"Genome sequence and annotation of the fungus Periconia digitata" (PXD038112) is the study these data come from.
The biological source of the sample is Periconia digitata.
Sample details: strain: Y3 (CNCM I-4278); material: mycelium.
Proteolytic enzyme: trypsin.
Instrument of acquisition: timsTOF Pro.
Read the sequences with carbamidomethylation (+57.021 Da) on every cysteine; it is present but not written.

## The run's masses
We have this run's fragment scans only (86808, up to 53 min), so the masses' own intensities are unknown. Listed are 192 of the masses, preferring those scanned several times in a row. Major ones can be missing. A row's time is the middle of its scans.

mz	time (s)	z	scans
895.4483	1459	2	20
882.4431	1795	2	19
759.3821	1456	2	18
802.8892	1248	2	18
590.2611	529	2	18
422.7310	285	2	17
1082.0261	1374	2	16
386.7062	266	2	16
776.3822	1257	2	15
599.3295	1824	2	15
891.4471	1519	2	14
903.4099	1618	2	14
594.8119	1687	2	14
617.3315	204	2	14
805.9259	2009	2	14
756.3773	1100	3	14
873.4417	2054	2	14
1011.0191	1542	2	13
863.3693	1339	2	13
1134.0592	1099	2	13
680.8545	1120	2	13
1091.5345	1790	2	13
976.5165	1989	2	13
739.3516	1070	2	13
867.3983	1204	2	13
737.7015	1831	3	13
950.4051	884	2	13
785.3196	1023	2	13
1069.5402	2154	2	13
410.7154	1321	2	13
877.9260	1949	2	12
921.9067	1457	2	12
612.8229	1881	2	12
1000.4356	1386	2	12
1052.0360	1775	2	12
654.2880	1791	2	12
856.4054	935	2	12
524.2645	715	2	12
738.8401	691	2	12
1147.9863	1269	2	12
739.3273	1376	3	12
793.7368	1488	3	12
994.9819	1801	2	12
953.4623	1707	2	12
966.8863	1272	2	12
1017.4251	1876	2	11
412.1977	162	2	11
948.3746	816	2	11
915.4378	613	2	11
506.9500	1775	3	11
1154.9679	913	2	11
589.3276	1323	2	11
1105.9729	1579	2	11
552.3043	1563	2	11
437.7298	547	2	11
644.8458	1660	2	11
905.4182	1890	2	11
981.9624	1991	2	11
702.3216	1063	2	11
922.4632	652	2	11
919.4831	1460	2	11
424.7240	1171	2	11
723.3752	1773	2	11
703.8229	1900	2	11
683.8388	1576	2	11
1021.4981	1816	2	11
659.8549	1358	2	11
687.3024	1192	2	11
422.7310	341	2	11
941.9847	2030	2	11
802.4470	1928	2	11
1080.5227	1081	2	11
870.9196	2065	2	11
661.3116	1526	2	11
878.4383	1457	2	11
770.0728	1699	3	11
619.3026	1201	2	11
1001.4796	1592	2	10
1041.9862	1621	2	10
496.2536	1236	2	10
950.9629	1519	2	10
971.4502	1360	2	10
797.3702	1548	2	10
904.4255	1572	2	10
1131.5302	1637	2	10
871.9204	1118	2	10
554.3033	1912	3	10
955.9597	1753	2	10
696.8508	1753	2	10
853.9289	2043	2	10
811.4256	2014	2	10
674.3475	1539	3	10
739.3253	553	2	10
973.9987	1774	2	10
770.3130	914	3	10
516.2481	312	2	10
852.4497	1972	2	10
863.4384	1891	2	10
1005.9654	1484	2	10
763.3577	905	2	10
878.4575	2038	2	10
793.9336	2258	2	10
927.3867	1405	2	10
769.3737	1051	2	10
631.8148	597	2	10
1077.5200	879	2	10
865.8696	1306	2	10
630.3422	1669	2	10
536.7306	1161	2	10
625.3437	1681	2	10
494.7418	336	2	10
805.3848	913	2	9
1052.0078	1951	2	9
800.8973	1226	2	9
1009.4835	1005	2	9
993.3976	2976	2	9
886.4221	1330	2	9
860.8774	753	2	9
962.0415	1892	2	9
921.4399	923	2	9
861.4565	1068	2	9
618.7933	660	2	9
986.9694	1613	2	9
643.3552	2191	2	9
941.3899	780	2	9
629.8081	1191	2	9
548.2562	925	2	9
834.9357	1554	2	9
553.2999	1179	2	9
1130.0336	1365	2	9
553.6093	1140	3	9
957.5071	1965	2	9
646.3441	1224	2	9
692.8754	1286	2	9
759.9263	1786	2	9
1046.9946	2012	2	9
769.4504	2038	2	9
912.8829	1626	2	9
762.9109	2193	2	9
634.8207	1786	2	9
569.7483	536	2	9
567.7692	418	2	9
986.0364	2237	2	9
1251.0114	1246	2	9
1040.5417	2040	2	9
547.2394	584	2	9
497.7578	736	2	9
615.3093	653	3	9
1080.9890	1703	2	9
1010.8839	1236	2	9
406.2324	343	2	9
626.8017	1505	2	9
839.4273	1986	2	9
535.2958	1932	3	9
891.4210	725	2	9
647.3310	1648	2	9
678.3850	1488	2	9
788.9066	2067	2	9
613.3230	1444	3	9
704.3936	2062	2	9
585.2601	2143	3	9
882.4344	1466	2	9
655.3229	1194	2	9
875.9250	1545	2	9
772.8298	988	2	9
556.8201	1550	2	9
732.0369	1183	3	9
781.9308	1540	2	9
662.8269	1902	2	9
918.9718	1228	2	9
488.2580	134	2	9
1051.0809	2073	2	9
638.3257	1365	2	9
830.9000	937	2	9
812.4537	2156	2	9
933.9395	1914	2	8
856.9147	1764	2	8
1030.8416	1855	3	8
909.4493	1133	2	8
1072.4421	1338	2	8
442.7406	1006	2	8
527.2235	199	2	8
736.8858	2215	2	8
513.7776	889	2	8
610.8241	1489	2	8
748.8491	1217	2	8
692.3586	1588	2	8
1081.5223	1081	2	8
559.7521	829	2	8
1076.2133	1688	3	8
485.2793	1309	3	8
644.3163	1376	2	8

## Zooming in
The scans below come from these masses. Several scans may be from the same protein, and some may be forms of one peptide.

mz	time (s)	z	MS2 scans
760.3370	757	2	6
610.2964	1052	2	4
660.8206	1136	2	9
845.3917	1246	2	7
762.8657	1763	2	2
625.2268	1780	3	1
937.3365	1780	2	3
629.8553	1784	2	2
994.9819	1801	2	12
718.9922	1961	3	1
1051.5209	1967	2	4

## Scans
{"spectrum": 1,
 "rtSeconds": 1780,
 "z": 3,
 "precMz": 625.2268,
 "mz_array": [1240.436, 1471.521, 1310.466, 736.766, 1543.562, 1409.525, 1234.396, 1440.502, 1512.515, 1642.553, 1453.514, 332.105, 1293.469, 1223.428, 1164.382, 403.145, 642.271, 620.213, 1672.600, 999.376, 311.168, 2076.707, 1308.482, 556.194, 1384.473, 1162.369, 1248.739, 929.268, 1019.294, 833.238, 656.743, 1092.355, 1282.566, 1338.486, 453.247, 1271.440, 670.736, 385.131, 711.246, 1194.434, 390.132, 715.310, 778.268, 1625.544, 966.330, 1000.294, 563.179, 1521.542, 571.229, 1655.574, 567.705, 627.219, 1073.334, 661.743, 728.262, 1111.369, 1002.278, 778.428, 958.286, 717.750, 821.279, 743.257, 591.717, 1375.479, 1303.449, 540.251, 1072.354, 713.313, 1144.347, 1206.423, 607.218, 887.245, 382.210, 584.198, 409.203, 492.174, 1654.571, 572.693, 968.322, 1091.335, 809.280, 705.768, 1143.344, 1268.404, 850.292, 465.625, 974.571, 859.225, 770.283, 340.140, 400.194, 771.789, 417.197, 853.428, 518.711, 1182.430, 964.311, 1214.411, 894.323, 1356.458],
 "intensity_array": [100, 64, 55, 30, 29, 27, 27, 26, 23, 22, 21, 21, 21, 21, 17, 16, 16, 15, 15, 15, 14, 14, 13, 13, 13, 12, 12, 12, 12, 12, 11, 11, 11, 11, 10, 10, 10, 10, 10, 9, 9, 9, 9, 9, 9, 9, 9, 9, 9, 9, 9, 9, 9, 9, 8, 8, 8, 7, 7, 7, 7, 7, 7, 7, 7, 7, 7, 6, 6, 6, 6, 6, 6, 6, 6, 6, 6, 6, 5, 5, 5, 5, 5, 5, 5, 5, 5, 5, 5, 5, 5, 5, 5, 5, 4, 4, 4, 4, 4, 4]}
Leading candidate: SDEAPAAAAAGESAMEEVD + an iron(III) ion in place of three protons (+52.911 Da) (site open)
Estimated probability: 40%
Alternative assignments: none of these - 60%
Peak labels:
mz,ion
332.105,b(3)
382.210,int(PAAAA)
385.131,b(4)-H2O
390.132,int(MEE)
403.145,b(4)
453.247,int(PAAAAA)
571.229,b(6)
642.271,b(7)
713.313,b(8)
1019.294,y(9)
1143.344,y(11)-H2O
1144.347,y(11)-H2O isotope
1234.396,b(14)-H2O
1303.449,y(13)
1356.458,y(14)-H2O
1453.514,y(15)-H2O
1471.521,y(15)
1512.515,b(16)

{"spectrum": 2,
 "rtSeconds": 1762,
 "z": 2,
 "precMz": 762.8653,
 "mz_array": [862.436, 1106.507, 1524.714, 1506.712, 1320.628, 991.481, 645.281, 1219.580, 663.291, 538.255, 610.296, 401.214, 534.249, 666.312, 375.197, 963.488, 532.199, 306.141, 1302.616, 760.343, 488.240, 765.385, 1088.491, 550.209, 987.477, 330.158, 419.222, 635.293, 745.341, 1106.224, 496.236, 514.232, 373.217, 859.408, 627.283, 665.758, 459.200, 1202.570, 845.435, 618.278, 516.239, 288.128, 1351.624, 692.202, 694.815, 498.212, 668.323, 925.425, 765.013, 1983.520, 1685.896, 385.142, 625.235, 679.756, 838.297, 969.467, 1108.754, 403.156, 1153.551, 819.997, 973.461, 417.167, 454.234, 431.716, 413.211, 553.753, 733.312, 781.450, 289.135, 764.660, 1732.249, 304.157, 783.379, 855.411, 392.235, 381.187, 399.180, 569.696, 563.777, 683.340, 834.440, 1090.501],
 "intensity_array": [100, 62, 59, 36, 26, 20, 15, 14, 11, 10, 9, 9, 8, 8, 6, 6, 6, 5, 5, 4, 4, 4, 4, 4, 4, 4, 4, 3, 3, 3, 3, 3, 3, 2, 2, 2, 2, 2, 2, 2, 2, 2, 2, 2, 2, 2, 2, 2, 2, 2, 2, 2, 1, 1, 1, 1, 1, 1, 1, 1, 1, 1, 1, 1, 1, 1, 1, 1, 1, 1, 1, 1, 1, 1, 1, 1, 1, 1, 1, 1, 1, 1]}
Leading candidate: GFTIDEPVQYAER
Estimated probability: 99%
Peak labels:
mz,ion
288.128,b(3)-H2O
304.157,y(2)
306.141,b(3)
375.197,y(3)
401.214,b(4)-H2O
419.222,b(4)
431.716,y(7)++
459.200,int(TIDE)
496.236,y(8)++
516.239,b(5)-H2O
534.249,b(5)
538.255,y(4)
553.753,y(9)++
610.296,y(10)++
635.293,a(6)
645.281,b(6)-H2O
663.291,b(6)
666.312,y(5)
760.343,b(7)
765.385,y(6)
859.408,b(8)
862.436,y(7)
969.467,b(9)-H2O
973.461,y(8)-H2O
987.477,b(9)
991.481,y(8)
1088.491,y(9)-H2O
1106.507,y(9)
1202.570,y(10)-NH3
1219.580,y(10)
1302.616,y(11)-H2O
1320.628,y(11)
1524.714,parent

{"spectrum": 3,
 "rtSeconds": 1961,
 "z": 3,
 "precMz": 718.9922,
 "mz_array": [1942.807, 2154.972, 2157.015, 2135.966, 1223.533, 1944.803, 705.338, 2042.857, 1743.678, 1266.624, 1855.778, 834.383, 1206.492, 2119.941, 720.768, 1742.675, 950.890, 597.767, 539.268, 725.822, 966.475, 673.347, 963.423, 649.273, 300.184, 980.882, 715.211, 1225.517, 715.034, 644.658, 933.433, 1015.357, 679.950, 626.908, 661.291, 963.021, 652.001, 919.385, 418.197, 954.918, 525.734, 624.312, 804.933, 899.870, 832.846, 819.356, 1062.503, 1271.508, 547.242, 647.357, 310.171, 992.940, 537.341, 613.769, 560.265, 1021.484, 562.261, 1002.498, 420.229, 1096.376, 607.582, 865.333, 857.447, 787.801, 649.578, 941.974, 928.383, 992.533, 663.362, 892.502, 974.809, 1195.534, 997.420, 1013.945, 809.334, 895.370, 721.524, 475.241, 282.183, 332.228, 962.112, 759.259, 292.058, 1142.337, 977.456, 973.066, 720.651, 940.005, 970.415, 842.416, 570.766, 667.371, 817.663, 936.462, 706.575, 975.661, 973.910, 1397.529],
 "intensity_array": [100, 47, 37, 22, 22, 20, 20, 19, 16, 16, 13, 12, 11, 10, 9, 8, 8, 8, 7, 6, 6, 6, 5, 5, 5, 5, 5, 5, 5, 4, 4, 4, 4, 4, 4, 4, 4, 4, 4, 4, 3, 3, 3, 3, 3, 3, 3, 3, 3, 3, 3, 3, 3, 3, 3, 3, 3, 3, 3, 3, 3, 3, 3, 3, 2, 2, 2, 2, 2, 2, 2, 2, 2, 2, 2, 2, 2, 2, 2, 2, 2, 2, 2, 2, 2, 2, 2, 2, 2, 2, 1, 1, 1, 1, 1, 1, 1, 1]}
Leading candidate: unknown

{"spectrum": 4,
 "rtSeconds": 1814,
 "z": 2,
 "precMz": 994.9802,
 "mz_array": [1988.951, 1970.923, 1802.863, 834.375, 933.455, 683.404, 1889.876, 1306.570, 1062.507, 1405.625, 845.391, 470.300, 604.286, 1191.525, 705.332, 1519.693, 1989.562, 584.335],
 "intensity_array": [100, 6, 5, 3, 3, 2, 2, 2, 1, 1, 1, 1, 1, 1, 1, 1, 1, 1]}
Leading candidate: VSLGLNVDEEVETEQEAK
Estimated probability: 99%
Peak labels:
mz,ion
470.300,b(5)
584.335,b(6)
604.286,y(5)
683.404,b(7)
705.332,y(6)
834.375,y(7)
845.391,y(15)++
933.455,y(8)
1062.507,y(9)
1191.525,y(10)
1306.570,y(11)
1405.625,y(12)
1519.693,y(13)
1802.863,y(16)
1889.876,y(17)
1988.951,parent

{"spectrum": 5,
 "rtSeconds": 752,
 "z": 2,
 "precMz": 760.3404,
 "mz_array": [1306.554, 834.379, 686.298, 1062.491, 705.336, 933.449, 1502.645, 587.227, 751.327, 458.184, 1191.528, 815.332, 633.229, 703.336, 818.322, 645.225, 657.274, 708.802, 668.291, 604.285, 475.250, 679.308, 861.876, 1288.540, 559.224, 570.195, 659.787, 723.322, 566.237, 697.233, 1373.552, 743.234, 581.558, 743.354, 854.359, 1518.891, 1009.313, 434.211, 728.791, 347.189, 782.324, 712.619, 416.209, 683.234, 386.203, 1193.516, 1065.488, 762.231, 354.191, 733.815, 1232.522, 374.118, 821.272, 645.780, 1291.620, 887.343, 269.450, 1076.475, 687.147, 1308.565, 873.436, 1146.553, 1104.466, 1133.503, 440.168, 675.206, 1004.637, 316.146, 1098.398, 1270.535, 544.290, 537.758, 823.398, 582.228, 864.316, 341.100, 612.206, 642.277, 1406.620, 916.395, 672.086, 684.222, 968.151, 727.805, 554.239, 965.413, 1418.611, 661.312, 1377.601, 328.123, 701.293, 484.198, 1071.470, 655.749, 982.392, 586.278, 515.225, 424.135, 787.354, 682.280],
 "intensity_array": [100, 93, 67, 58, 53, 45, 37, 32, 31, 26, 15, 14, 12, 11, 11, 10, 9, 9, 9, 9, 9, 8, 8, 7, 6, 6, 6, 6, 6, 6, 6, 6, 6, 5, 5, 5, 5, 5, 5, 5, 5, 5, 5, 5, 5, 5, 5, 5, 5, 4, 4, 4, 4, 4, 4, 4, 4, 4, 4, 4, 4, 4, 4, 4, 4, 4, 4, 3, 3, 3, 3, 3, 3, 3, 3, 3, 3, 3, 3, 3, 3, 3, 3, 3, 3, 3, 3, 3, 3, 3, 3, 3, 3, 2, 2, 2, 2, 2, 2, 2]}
Against scan 4, the neutral mass is about 469.28 Da lighter. Recurring here: scan 4's y(5), y(6), y(7), y(8), y(9), y(10) and y(11).
Leading candidate: NVDEEVETEQEAK
Estimated probability: 99%
Peak labels:
mz,ion
347.189,y(3)
374.118,int(DEE)
440.168,b(4)-H2O
458.184,b(4)
475.250,y(4)
570.195,b(5)-NH3
586.278,y(5)-H2O
587.227,b(5)
604.285,y(5)
668.291,b(6)-H2O
686.298,b(6)
705.336,y(6)
751.327,parent-H2O++
815.332,b(7)
834.379,y(7)
916.395,b(8)
933.449,y(8)
1062.491,y(9)
1191.528,y(10)
1288.540,y(11)-H2O
1306.554,y(11)
1373.552,b(12)

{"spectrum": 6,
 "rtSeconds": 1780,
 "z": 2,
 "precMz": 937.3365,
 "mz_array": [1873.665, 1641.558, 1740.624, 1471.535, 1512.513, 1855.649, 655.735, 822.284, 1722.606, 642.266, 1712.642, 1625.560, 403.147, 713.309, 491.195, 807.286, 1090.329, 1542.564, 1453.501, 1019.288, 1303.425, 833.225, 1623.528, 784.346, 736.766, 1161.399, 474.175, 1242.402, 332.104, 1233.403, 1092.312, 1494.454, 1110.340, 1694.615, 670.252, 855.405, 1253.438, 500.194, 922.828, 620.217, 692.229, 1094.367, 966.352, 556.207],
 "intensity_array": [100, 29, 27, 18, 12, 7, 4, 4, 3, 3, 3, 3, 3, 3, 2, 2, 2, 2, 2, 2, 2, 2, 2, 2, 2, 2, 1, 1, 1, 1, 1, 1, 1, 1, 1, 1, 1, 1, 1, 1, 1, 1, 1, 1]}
Leading candidate: SDEAPAAAAAGESAMEEVD with an iron(III) ion in place of three protons (+52.911 Da) (unlocalised)
Estimated probability: 90%
Peak labels:
mz,ion
332.104,b(3)
403.147,b(4)
500.194,b(5)
642.266,b(7)
713.309,b(8)
784.346,b(9)
833.225,y(7)
1019.288,y(9)
1090.329,y(10)
1303.425,y(13)
1453.501,y(15)-H2O
1471.535,y(15)
1512.513,b(16)
1542.564,y(16)
1623.528,b(17)-H2O
1641.558,b(17)
1722.606,b(18)-H2O
1740.624,b(18)
1873.665,parent

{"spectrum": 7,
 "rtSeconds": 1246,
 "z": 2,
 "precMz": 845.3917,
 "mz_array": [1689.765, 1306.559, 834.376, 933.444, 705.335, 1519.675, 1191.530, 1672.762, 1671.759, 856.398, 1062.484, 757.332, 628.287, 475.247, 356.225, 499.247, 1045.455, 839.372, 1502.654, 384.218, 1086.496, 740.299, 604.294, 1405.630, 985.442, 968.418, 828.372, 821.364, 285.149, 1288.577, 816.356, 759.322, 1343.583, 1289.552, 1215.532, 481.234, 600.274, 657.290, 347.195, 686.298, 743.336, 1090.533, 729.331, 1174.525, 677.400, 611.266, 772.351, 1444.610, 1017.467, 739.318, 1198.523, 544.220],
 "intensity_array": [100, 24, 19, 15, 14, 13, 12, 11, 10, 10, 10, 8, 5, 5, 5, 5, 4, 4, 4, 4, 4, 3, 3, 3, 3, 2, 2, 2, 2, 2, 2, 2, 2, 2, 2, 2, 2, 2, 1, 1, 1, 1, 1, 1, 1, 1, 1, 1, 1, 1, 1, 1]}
Compared with scan 5, this peptide measures about 170.10 Da heavier. Shared peaks include that scan's y(4), y(5), y(6), y(7), y(8), y(9), y(10) and y(11). Shifted by that mass: scan 5's b(4) to 628.287 (b(6) here), b(5) to 757.332 (b(7) here), b(6) to 856.398 (b(8) here), b(7) to 985.442 (b(9) here), b(8) to 1086.496 (b(10) here).
Leading candidate: GLNVDEEVETEQEAK
Estimated probability: 99%
Peak labels:
mz,ion
285.149,b(3)
347.195,y(3)
356.225,a(4)
384.218,b(4)
475.247,y(4)
481.234,b(5)-H2O
499.247,b(5)
604.294,y(5)
611.266,b(6)-NH3
628.287,b(6)
705.335,y(6)
729.331,a(7)
739.318,b(7)-H2O
740.299,b(7)-NH3
757.332,b(7)
816.356,y(7)-H2O
834.376,y(7)
839.372,b(8)-NH3
856.398,b(8)
933.444,y(8)
968.418,b(9)-NH3
985.442,b(9)
1045.455,y(9)-NH3
1062.484,y(9)
1086.496,b(10)
1191.530,y(10)
1215.532,b(11)
1306.559,y(11)
1343.583,b(12)
1405.630,y(12)
1502.654,y(13)-NH3
1519.675,y(13)
1689.765,parent

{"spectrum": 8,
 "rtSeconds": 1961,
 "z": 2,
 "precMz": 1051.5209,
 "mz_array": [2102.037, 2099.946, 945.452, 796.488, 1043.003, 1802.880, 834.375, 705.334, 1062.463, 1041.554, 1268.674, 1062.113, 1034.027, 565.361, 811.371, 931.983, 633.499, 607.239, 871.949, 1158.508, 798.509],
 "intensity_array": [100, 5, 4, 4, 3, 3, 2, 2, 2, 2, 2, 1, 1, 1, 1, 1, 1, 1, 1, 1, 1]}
Compared with scan 4, this peptide measures about 113.08 Da heavier. The peaks in common include that scan's y(6), y(7) and y(16). Shifted by that mass: that scan's b(7) to 796.488 (b(8) here).
Leading candidate: LVSLGLNVDEEVETEQEAK
Estimated probability: 90%
Peak labels:
mz,ion
565.361,b(6)-H2O
705.334,y(6)
796.488,b(8)
834.375,y(7)
945.452,y(17)++
1043.003,parent-NH3++
1268.674,b(12)
1802.880,y(16)
2102.037,parent

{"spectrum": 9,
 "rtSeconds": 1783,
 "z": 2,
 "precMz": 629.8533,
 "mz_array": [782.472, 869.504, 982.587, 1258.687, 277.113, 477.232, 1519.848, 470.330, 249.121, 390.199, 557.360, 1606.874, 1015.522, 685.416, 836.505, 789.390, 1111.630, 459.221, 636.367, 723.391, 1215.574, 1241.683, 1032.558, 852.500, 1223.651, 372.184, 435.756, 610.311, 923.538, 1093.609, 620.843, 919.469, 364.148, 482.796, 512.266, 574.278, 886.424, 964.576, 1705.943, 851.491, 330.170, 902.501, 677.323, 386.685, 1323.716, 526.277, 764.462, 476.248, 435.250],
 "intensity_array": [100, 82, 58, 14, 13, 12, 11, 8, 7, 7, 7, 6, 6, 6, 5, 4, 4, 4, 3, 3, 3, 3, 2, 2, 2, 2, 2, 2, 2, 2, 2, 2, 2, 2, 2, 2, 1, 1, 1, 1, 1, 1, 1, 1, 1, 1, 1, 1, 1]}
Leading candidate: FEISPQSPIIK
Estimated probability: 99%
Peak labels:
mz,ion
249.121,a(2)
277.113,b(2)
372.184,b(3)-H2O
390.199,b(3)
435.250,y(8)++
459.221,b(4)-H2O
470.330,y(4)
477.232,b(4)
482.796,y(9)-H2O++
557.360,y(5)
574.278,b(5)
620.843,parent-H2O++
636.367,int(PQSPII)
685.416,y(6)
764.462,y(7)-H2O
782.472,y(7)
851.491,y(8)-H2O
869.504,y(8)
886.424,b(8)
964.576,y(9)-H2O
982.587,y(9)
1093.609,y(10)-H2O
1111.630,y(10)
1258.687,parent

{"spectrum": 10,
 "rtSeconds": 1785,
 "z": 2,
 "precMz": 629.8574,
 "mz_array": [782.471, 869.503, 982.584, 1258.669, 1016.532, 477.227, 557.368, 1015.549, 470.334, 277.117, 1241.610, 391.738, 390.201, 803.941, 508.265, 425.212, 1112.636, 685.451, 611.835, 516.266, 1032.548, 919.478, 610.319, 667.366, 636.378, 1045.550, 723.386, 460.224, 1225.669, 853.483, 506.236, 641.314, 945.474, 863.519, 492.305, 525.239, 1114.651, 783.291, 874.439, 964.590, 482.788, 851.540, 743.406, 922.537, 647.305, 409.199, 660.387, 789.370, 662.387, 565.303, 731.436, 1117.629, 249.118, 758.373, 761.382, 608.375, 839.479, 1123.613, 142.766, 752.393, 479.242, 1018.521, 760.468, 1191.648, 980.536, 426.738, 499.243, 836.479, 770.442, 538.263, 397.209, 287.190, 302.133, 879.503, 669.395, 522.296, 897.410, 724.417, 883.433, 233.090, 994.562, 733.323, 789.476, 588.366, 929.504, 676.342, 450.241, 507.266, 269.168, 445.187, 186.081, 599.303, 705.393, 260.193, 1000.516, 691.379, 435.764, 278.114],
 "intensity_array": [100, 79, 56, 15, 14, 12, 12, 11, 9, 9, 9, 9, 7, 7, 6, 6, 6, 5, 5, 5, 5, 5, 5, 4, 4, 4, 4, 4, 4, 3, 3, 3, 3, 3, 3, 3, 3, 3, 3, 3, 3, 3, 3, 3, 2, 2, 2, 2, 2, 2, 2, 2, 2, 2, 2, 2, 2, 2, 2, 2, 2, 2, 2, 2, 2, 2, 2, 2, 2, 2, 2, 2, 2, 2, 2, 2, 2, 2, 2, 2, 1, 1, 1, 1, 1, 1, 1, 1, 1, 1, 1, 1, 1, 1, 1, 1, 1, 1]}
Same precursor as scan 9 and at about the same time. Recurring here: scan 9's b(2), b(3), b(4), y(4), y(5), y(7), y(8) and y(9).
Leading candidate: FEISPQSPIIK
Estimated probability: 95%
Peak labels:
mz,ion
249.118,a(2)
260.193,y(2)
277.117,b(2)
390.201,b(3)
391.738,y(7)++
426.738,y(8)-NH3++
470.334,y(4)
477.227,b(4)
482.788,y(9)-H2O++
557.368,y(5)
761.382,a(7)
782.471,y(7)
789.370,b(7)
869.503,y(8)
964.590,y(9)-H2O
982.584,y(9)

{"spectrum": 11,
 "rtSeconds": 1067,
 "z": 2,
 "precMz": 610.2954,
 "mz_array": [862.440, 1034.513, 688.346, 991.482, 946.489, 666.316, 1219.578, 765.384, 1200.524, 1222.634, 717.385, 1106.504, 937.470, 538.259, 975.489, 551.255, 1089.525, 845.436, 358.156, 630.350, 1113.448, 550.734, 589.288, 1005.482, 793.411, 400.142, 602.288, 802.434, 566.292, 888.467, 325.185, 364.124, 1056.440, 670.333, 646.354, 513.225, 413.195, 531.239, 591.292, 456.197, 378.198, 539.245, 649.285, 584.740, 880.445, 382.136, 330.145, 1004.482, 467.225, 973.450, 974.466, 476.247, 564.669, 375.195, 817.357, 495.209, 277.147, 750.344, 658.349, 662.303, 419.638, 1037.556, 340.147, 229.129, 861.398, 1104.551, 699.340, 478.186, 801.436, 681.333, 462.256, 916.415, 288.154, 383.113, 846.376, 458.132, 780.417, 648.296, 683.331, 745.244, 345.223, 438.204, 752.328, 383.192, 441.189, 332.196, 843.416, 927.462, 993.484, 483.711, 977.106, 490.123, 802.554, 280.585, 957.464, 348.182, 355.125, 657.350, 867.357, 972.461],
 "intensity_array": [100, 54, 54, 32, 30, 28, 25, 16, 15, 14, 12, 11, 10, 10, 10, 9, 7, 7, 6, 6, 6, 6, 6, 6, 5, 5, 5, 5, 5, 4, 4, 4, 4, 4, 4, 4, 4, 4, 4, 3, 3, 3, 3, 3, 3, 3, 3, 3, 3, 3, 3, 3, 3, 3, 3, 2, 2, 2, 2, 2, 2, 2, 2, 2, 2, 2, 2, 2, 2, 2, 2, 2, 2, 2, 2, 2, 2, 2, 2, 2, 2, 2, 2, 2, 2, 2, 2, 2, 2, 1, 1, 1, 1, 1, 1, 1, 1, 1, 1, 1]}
Relative to scan 2, this peptide measures about 305.14 Da lighter. Recurring here: scan 2's y(3), y(4), y(5), y(6), y(7), y(8) and y(9). Shifted by that mass: scan 2's b(6) to 358.156 (b(3) here).
Leading candidate: IDEPVQYAER
Estimated probability: 99%
Peak labels:
mz,ion
325.185,int(PVQ)
340.147,b(3)-H2O
358.156,b(3)
375.195,y(3)
383.192,y(6)++
538.259,y(4)
648.296,y(5)-H2O
649.285,y(5)-NH3
666.316,y(5)
765.384,y(6)
862.440,y(7)
973.450,y(8)-H2O
974.466,y(8)-NH3
991.482,y(8)
1106.504,y(9)

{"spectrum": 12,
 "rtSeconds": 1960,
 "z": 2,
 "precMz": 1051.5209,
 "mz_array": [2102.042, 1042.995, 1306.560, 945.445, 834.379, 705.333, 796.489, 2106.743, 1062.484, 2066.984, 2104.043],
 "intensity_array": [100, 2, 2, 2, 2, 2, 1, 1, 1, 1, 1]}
The same precursor as scan 8 and at about the same time. Recurring here: that scan's b(8), y(6), y(7) and y(17)++.
Leading candidate: LVSLGLNVDEEVETEQEAK
Estimated probability: 90%
Peak labels:
mz,ion
705.333,y(6)
796.489,b(8)
834.379,y(7)
945.445,y(17)++
1042.995,parent-NH3++
1062.484,y(9)
1306.560,y(11)
2102.042,parent

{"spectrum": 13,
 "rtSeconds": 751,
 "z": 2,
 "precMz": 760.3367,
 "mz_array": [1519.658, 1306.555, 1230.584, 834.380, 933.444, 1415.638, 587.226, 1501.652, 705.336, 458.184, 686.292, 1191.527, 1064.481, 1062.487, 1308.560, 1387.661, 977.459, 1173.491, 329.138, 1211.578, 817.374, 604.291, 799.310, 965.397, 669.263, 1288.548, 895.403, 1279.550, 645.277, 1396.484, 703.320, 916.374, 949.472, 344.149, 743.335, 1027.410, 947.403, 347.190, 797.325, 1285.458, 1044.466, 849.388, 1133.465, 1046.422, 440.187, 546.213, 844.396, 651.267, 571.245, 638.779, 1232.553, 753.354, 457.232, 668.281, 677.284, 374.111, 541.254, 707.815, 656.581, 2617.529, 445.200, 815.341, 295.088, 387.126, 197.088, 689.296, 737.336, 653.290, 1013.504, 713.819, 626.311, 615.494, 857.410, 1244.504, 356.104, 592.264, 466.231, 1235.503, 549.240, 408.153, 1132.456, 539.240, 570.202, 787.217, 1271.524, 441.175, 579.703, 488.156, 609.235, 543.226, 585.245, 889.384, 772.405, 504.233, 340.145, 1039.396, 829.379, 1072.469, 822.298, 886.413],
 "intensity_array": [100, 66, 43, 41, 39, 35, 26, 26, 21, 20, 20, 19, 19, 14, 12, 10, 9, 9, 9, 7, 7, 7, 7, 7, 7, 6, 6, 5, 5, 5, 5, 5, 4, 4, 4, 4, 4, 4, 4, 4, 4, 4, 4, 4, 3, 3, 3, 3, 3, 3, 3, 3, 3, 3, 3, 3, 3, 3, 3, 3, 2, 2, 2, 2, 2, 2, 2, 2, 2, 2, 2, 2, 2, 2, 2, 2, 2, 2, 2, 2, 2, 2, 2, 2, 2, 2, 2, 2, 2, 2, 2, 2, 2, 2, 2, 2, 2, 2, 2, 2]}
The same precursor as scan 5 and at about the same time. Shared peaks include scan 5's y(3), y(5), y(6), y(7), y(8), y(9), y(10) and y(11).
Leading candidate: NVDEEVETEQEAK
Estimated probability: 99%
Peak labels:
mz,ion
197.088,b(2)-NH3
347.190,y(3)
457.232,y(4)-H2O
458.184,b(4)
570.202,b(5)-NH3
587.226,b(5)
604.291,y(5)
668.281,b(6)-H2O
669.263,b(6)-NH3
686.292,b(6)
703.320,y(12)++
705.336,y(6)
797.325,b(7)-H2O
815.341,b(7)
834.380,y(7)
916.374,b(8)
933.444,y(8)
1027.410,b(9)-H2O
1044.466,y(9)-H2O
1062.487,y(9)
1173.491,b(10)
1191.527,y(10)
1288.548,y(11)-H2O
1306.555,y(11)
1519.658,parent

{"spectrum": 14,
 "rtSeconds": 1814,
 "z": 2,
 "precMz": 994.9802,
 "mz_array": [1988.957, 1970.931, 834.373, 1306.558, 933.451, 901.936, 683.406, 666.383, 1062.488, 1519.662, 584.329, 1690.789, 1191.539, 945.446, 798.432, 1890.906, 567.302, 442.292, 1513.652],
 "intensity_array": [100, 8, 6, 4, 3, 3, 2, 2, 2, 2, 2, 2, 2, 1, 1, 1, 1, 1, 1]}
The same precursor as scan 4 and at about the same time. Shared peaks include scan 4's b(6), b(7), y(7), y(8), y(9), y(10), y(11) and y(13).
Leading candidate: VSLGLNVDEEVETEQEAK
Estimated probability: 99%
Peak labels:
mz,ion
584.329,b(6)
666.383,b(7)-NH3
683.406,b(7)
798.432,b(8)
834.373,y(7)
901.936,y(16)++
933.451,y(8)
945.446,y(17)++
1062.488,y(9)
1191.539,y(10)
1306.558,y(11)
1519.662,y(13)
1988.957,parent

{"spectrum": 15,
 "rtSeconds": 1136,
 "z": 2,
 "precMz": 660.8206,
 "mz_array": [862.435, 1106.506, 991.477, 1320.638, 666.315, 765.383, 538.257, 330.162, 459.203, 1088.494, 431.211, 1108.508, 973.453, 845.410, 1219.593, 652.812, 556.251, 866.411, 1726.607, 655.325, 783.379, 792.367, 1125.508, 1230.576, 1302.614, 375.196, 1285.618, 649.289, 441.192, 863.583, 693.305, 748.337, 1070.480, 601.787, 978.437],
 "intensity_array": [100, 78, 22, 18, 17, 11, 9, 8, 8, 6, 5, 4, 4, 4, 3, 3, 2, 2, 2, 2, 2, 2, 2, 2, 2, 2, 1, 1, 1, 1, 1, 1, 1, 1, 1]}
Against scan 11, the neutral mass is about 101.05 Da heavier. Recurring here: that scan's y(3), y(4), y(5), y(6), y(7), y(8) and y(9). Shifted by that mass: scan 11's b(3) to 459.203 (b(4) here).
Leading candidate: TIDEPVQYAER
Estimated probability: 99%
Peak labels:
mz,ion
330.162,b(3)
375.196,y(3)
431.211,a(4)
441.192,b(4)-H2O
459.203,b(4)
538.257,y(4)
556.251,b(5)
601.787,y(10)-NH3++
649.289,y(5)-NH3
655.325,b(6)
666.315,y(5)
765.383,y(6)
783.379,b(7)
845.410,y(7)-NH3
862.435,y(7)
991.477,y(8)
1088.494,y(9)-H2O
1106.506,y(9)
1219.593,y(10)
1320.638,parent

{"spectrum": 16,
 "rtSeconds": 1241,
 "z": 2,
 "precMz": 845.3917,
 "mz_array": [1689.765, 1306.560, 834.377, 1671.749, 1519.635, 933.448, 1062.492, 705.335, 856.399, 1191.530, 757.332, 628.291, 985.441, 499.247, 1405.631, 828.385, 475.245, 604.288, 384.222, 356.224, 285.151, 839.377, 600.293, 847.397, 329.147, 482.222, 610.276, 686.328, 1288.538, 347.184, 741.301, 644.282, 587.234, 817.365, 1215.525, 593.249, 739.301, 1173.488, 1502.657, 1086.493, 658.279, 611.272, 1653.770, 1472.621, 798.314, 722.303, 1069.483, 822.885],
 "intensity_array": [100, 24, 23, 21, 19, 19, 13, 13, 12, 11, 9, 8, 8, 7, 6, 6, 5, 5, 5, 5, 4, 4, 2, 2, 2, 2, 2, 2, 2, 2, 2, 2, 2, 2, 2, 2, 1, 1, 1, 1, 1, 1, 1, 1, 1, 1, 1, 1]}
The same precursor as scan 7 and at about the same time. Recurring here: that scan's y(5), y(6), y(7), y(8), y(9), y(10), y(11) and y(12).
Leading candidate: GLNVDEEVETEQEAK
Estimated probability: 99%
Peak labels:
mz,ion
285.151,b(3)
347.184,y(3)
356.224,a(4)
384.222,b(4)
475.245,y(4)
482.222,b(5)-NH3
499.247,b(5)
600.293,a(6)
604.288,y(5)
610.276,b(6)-H2O
611.272,b(6)-NH3
628.291,b(6)
705.335,y(6)
757.332,b(7)
817.365,y(7)-NH3
834.377,y(7)
839.377,b(8)-NH3
856.399,b(8)
933.448,y(8)
985.441,b(9)
1062.492,y(9)
1086.493,b(10)
1191.530,y(10)
1215.525,b(11)
1288.538,y(11)-H2O
1306.560,y(11)
1405.631,y(12)
1472.621,b(13)
1502.657,y(13)-NH3
1689.765,parent

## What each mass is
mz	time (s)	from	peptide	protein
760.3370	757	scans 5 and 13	NVDEEVETEQEAK	Histidine kinase/HSP90-like ATPase domain-containing protein (A0A9W4XS87)
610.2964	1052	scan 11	IDEPVQYAER	Histidine kinase/HSP90-like ATPase domain-containing protein (A0A9W4XS87)
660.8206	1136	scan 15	TIDEPVQYAER	Histidine kinase/HSP90-like ATPase domain-containing protein (A0A9W4XS87)
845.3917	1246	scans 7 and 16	GLNVDEEVETEQEAK	Histidine kinase/HSP90-like ATPase domain-containing protein (A0A9W4XS87)
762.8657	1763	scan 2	GFTIDEPVQYAER	Histidine kinase/HSP90-like ATPase domain-containing protein (A0A9W4XS87)
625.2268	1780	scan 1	SDEAPAAAAAGESAMEEVD, carrying an iron(III) ion in place of three protons (+52.911 Da) at an undetermined site (only a guess)	Histidine kinase/HSP90-like ATPase domain-containing protein (A0A9W4XS87), if the peptide is right
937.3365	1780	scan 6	SDEAPAAAAAGESAMEEVD + an iron(III) ion in place of three protons (+52.911 Da) (site open)	Histidine kinase/HSP90-like ATPase domain-containing protein (A0A9W4XS87)
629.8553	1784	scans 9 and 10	FEISPQSPIIK	Histidine kinase/HSP90-like ATPase domain-containing protein (A0A9W4XS87)
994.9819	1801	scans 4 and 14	VSLGLNVDEEVETEQEAK	Histidine kinase/HSP90-like ATPase domain-containing protein (A0A9W4XS87)
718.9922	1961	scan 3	unassigned	-
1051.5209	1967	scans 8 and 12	LVSLGLNVDEEVETEQEAK	Histidine kinase/HSP90-like ATPase domain-containing protein (A0A9W4XS87)

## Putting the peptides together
- Scans 2, 4, 5, 6, 7, 8, 9, 10, 11, 12, 13, 14, 15 and 16: 9 peptides of Histidine kinase/HSP90-like ATPase domain-containing protein (PDIGIT_LOCUS8746, A0A9W4XS87). These scans cover residues 607-617, 649-661 and 665-702 of its 702 residues. Scan 1 may belong here too.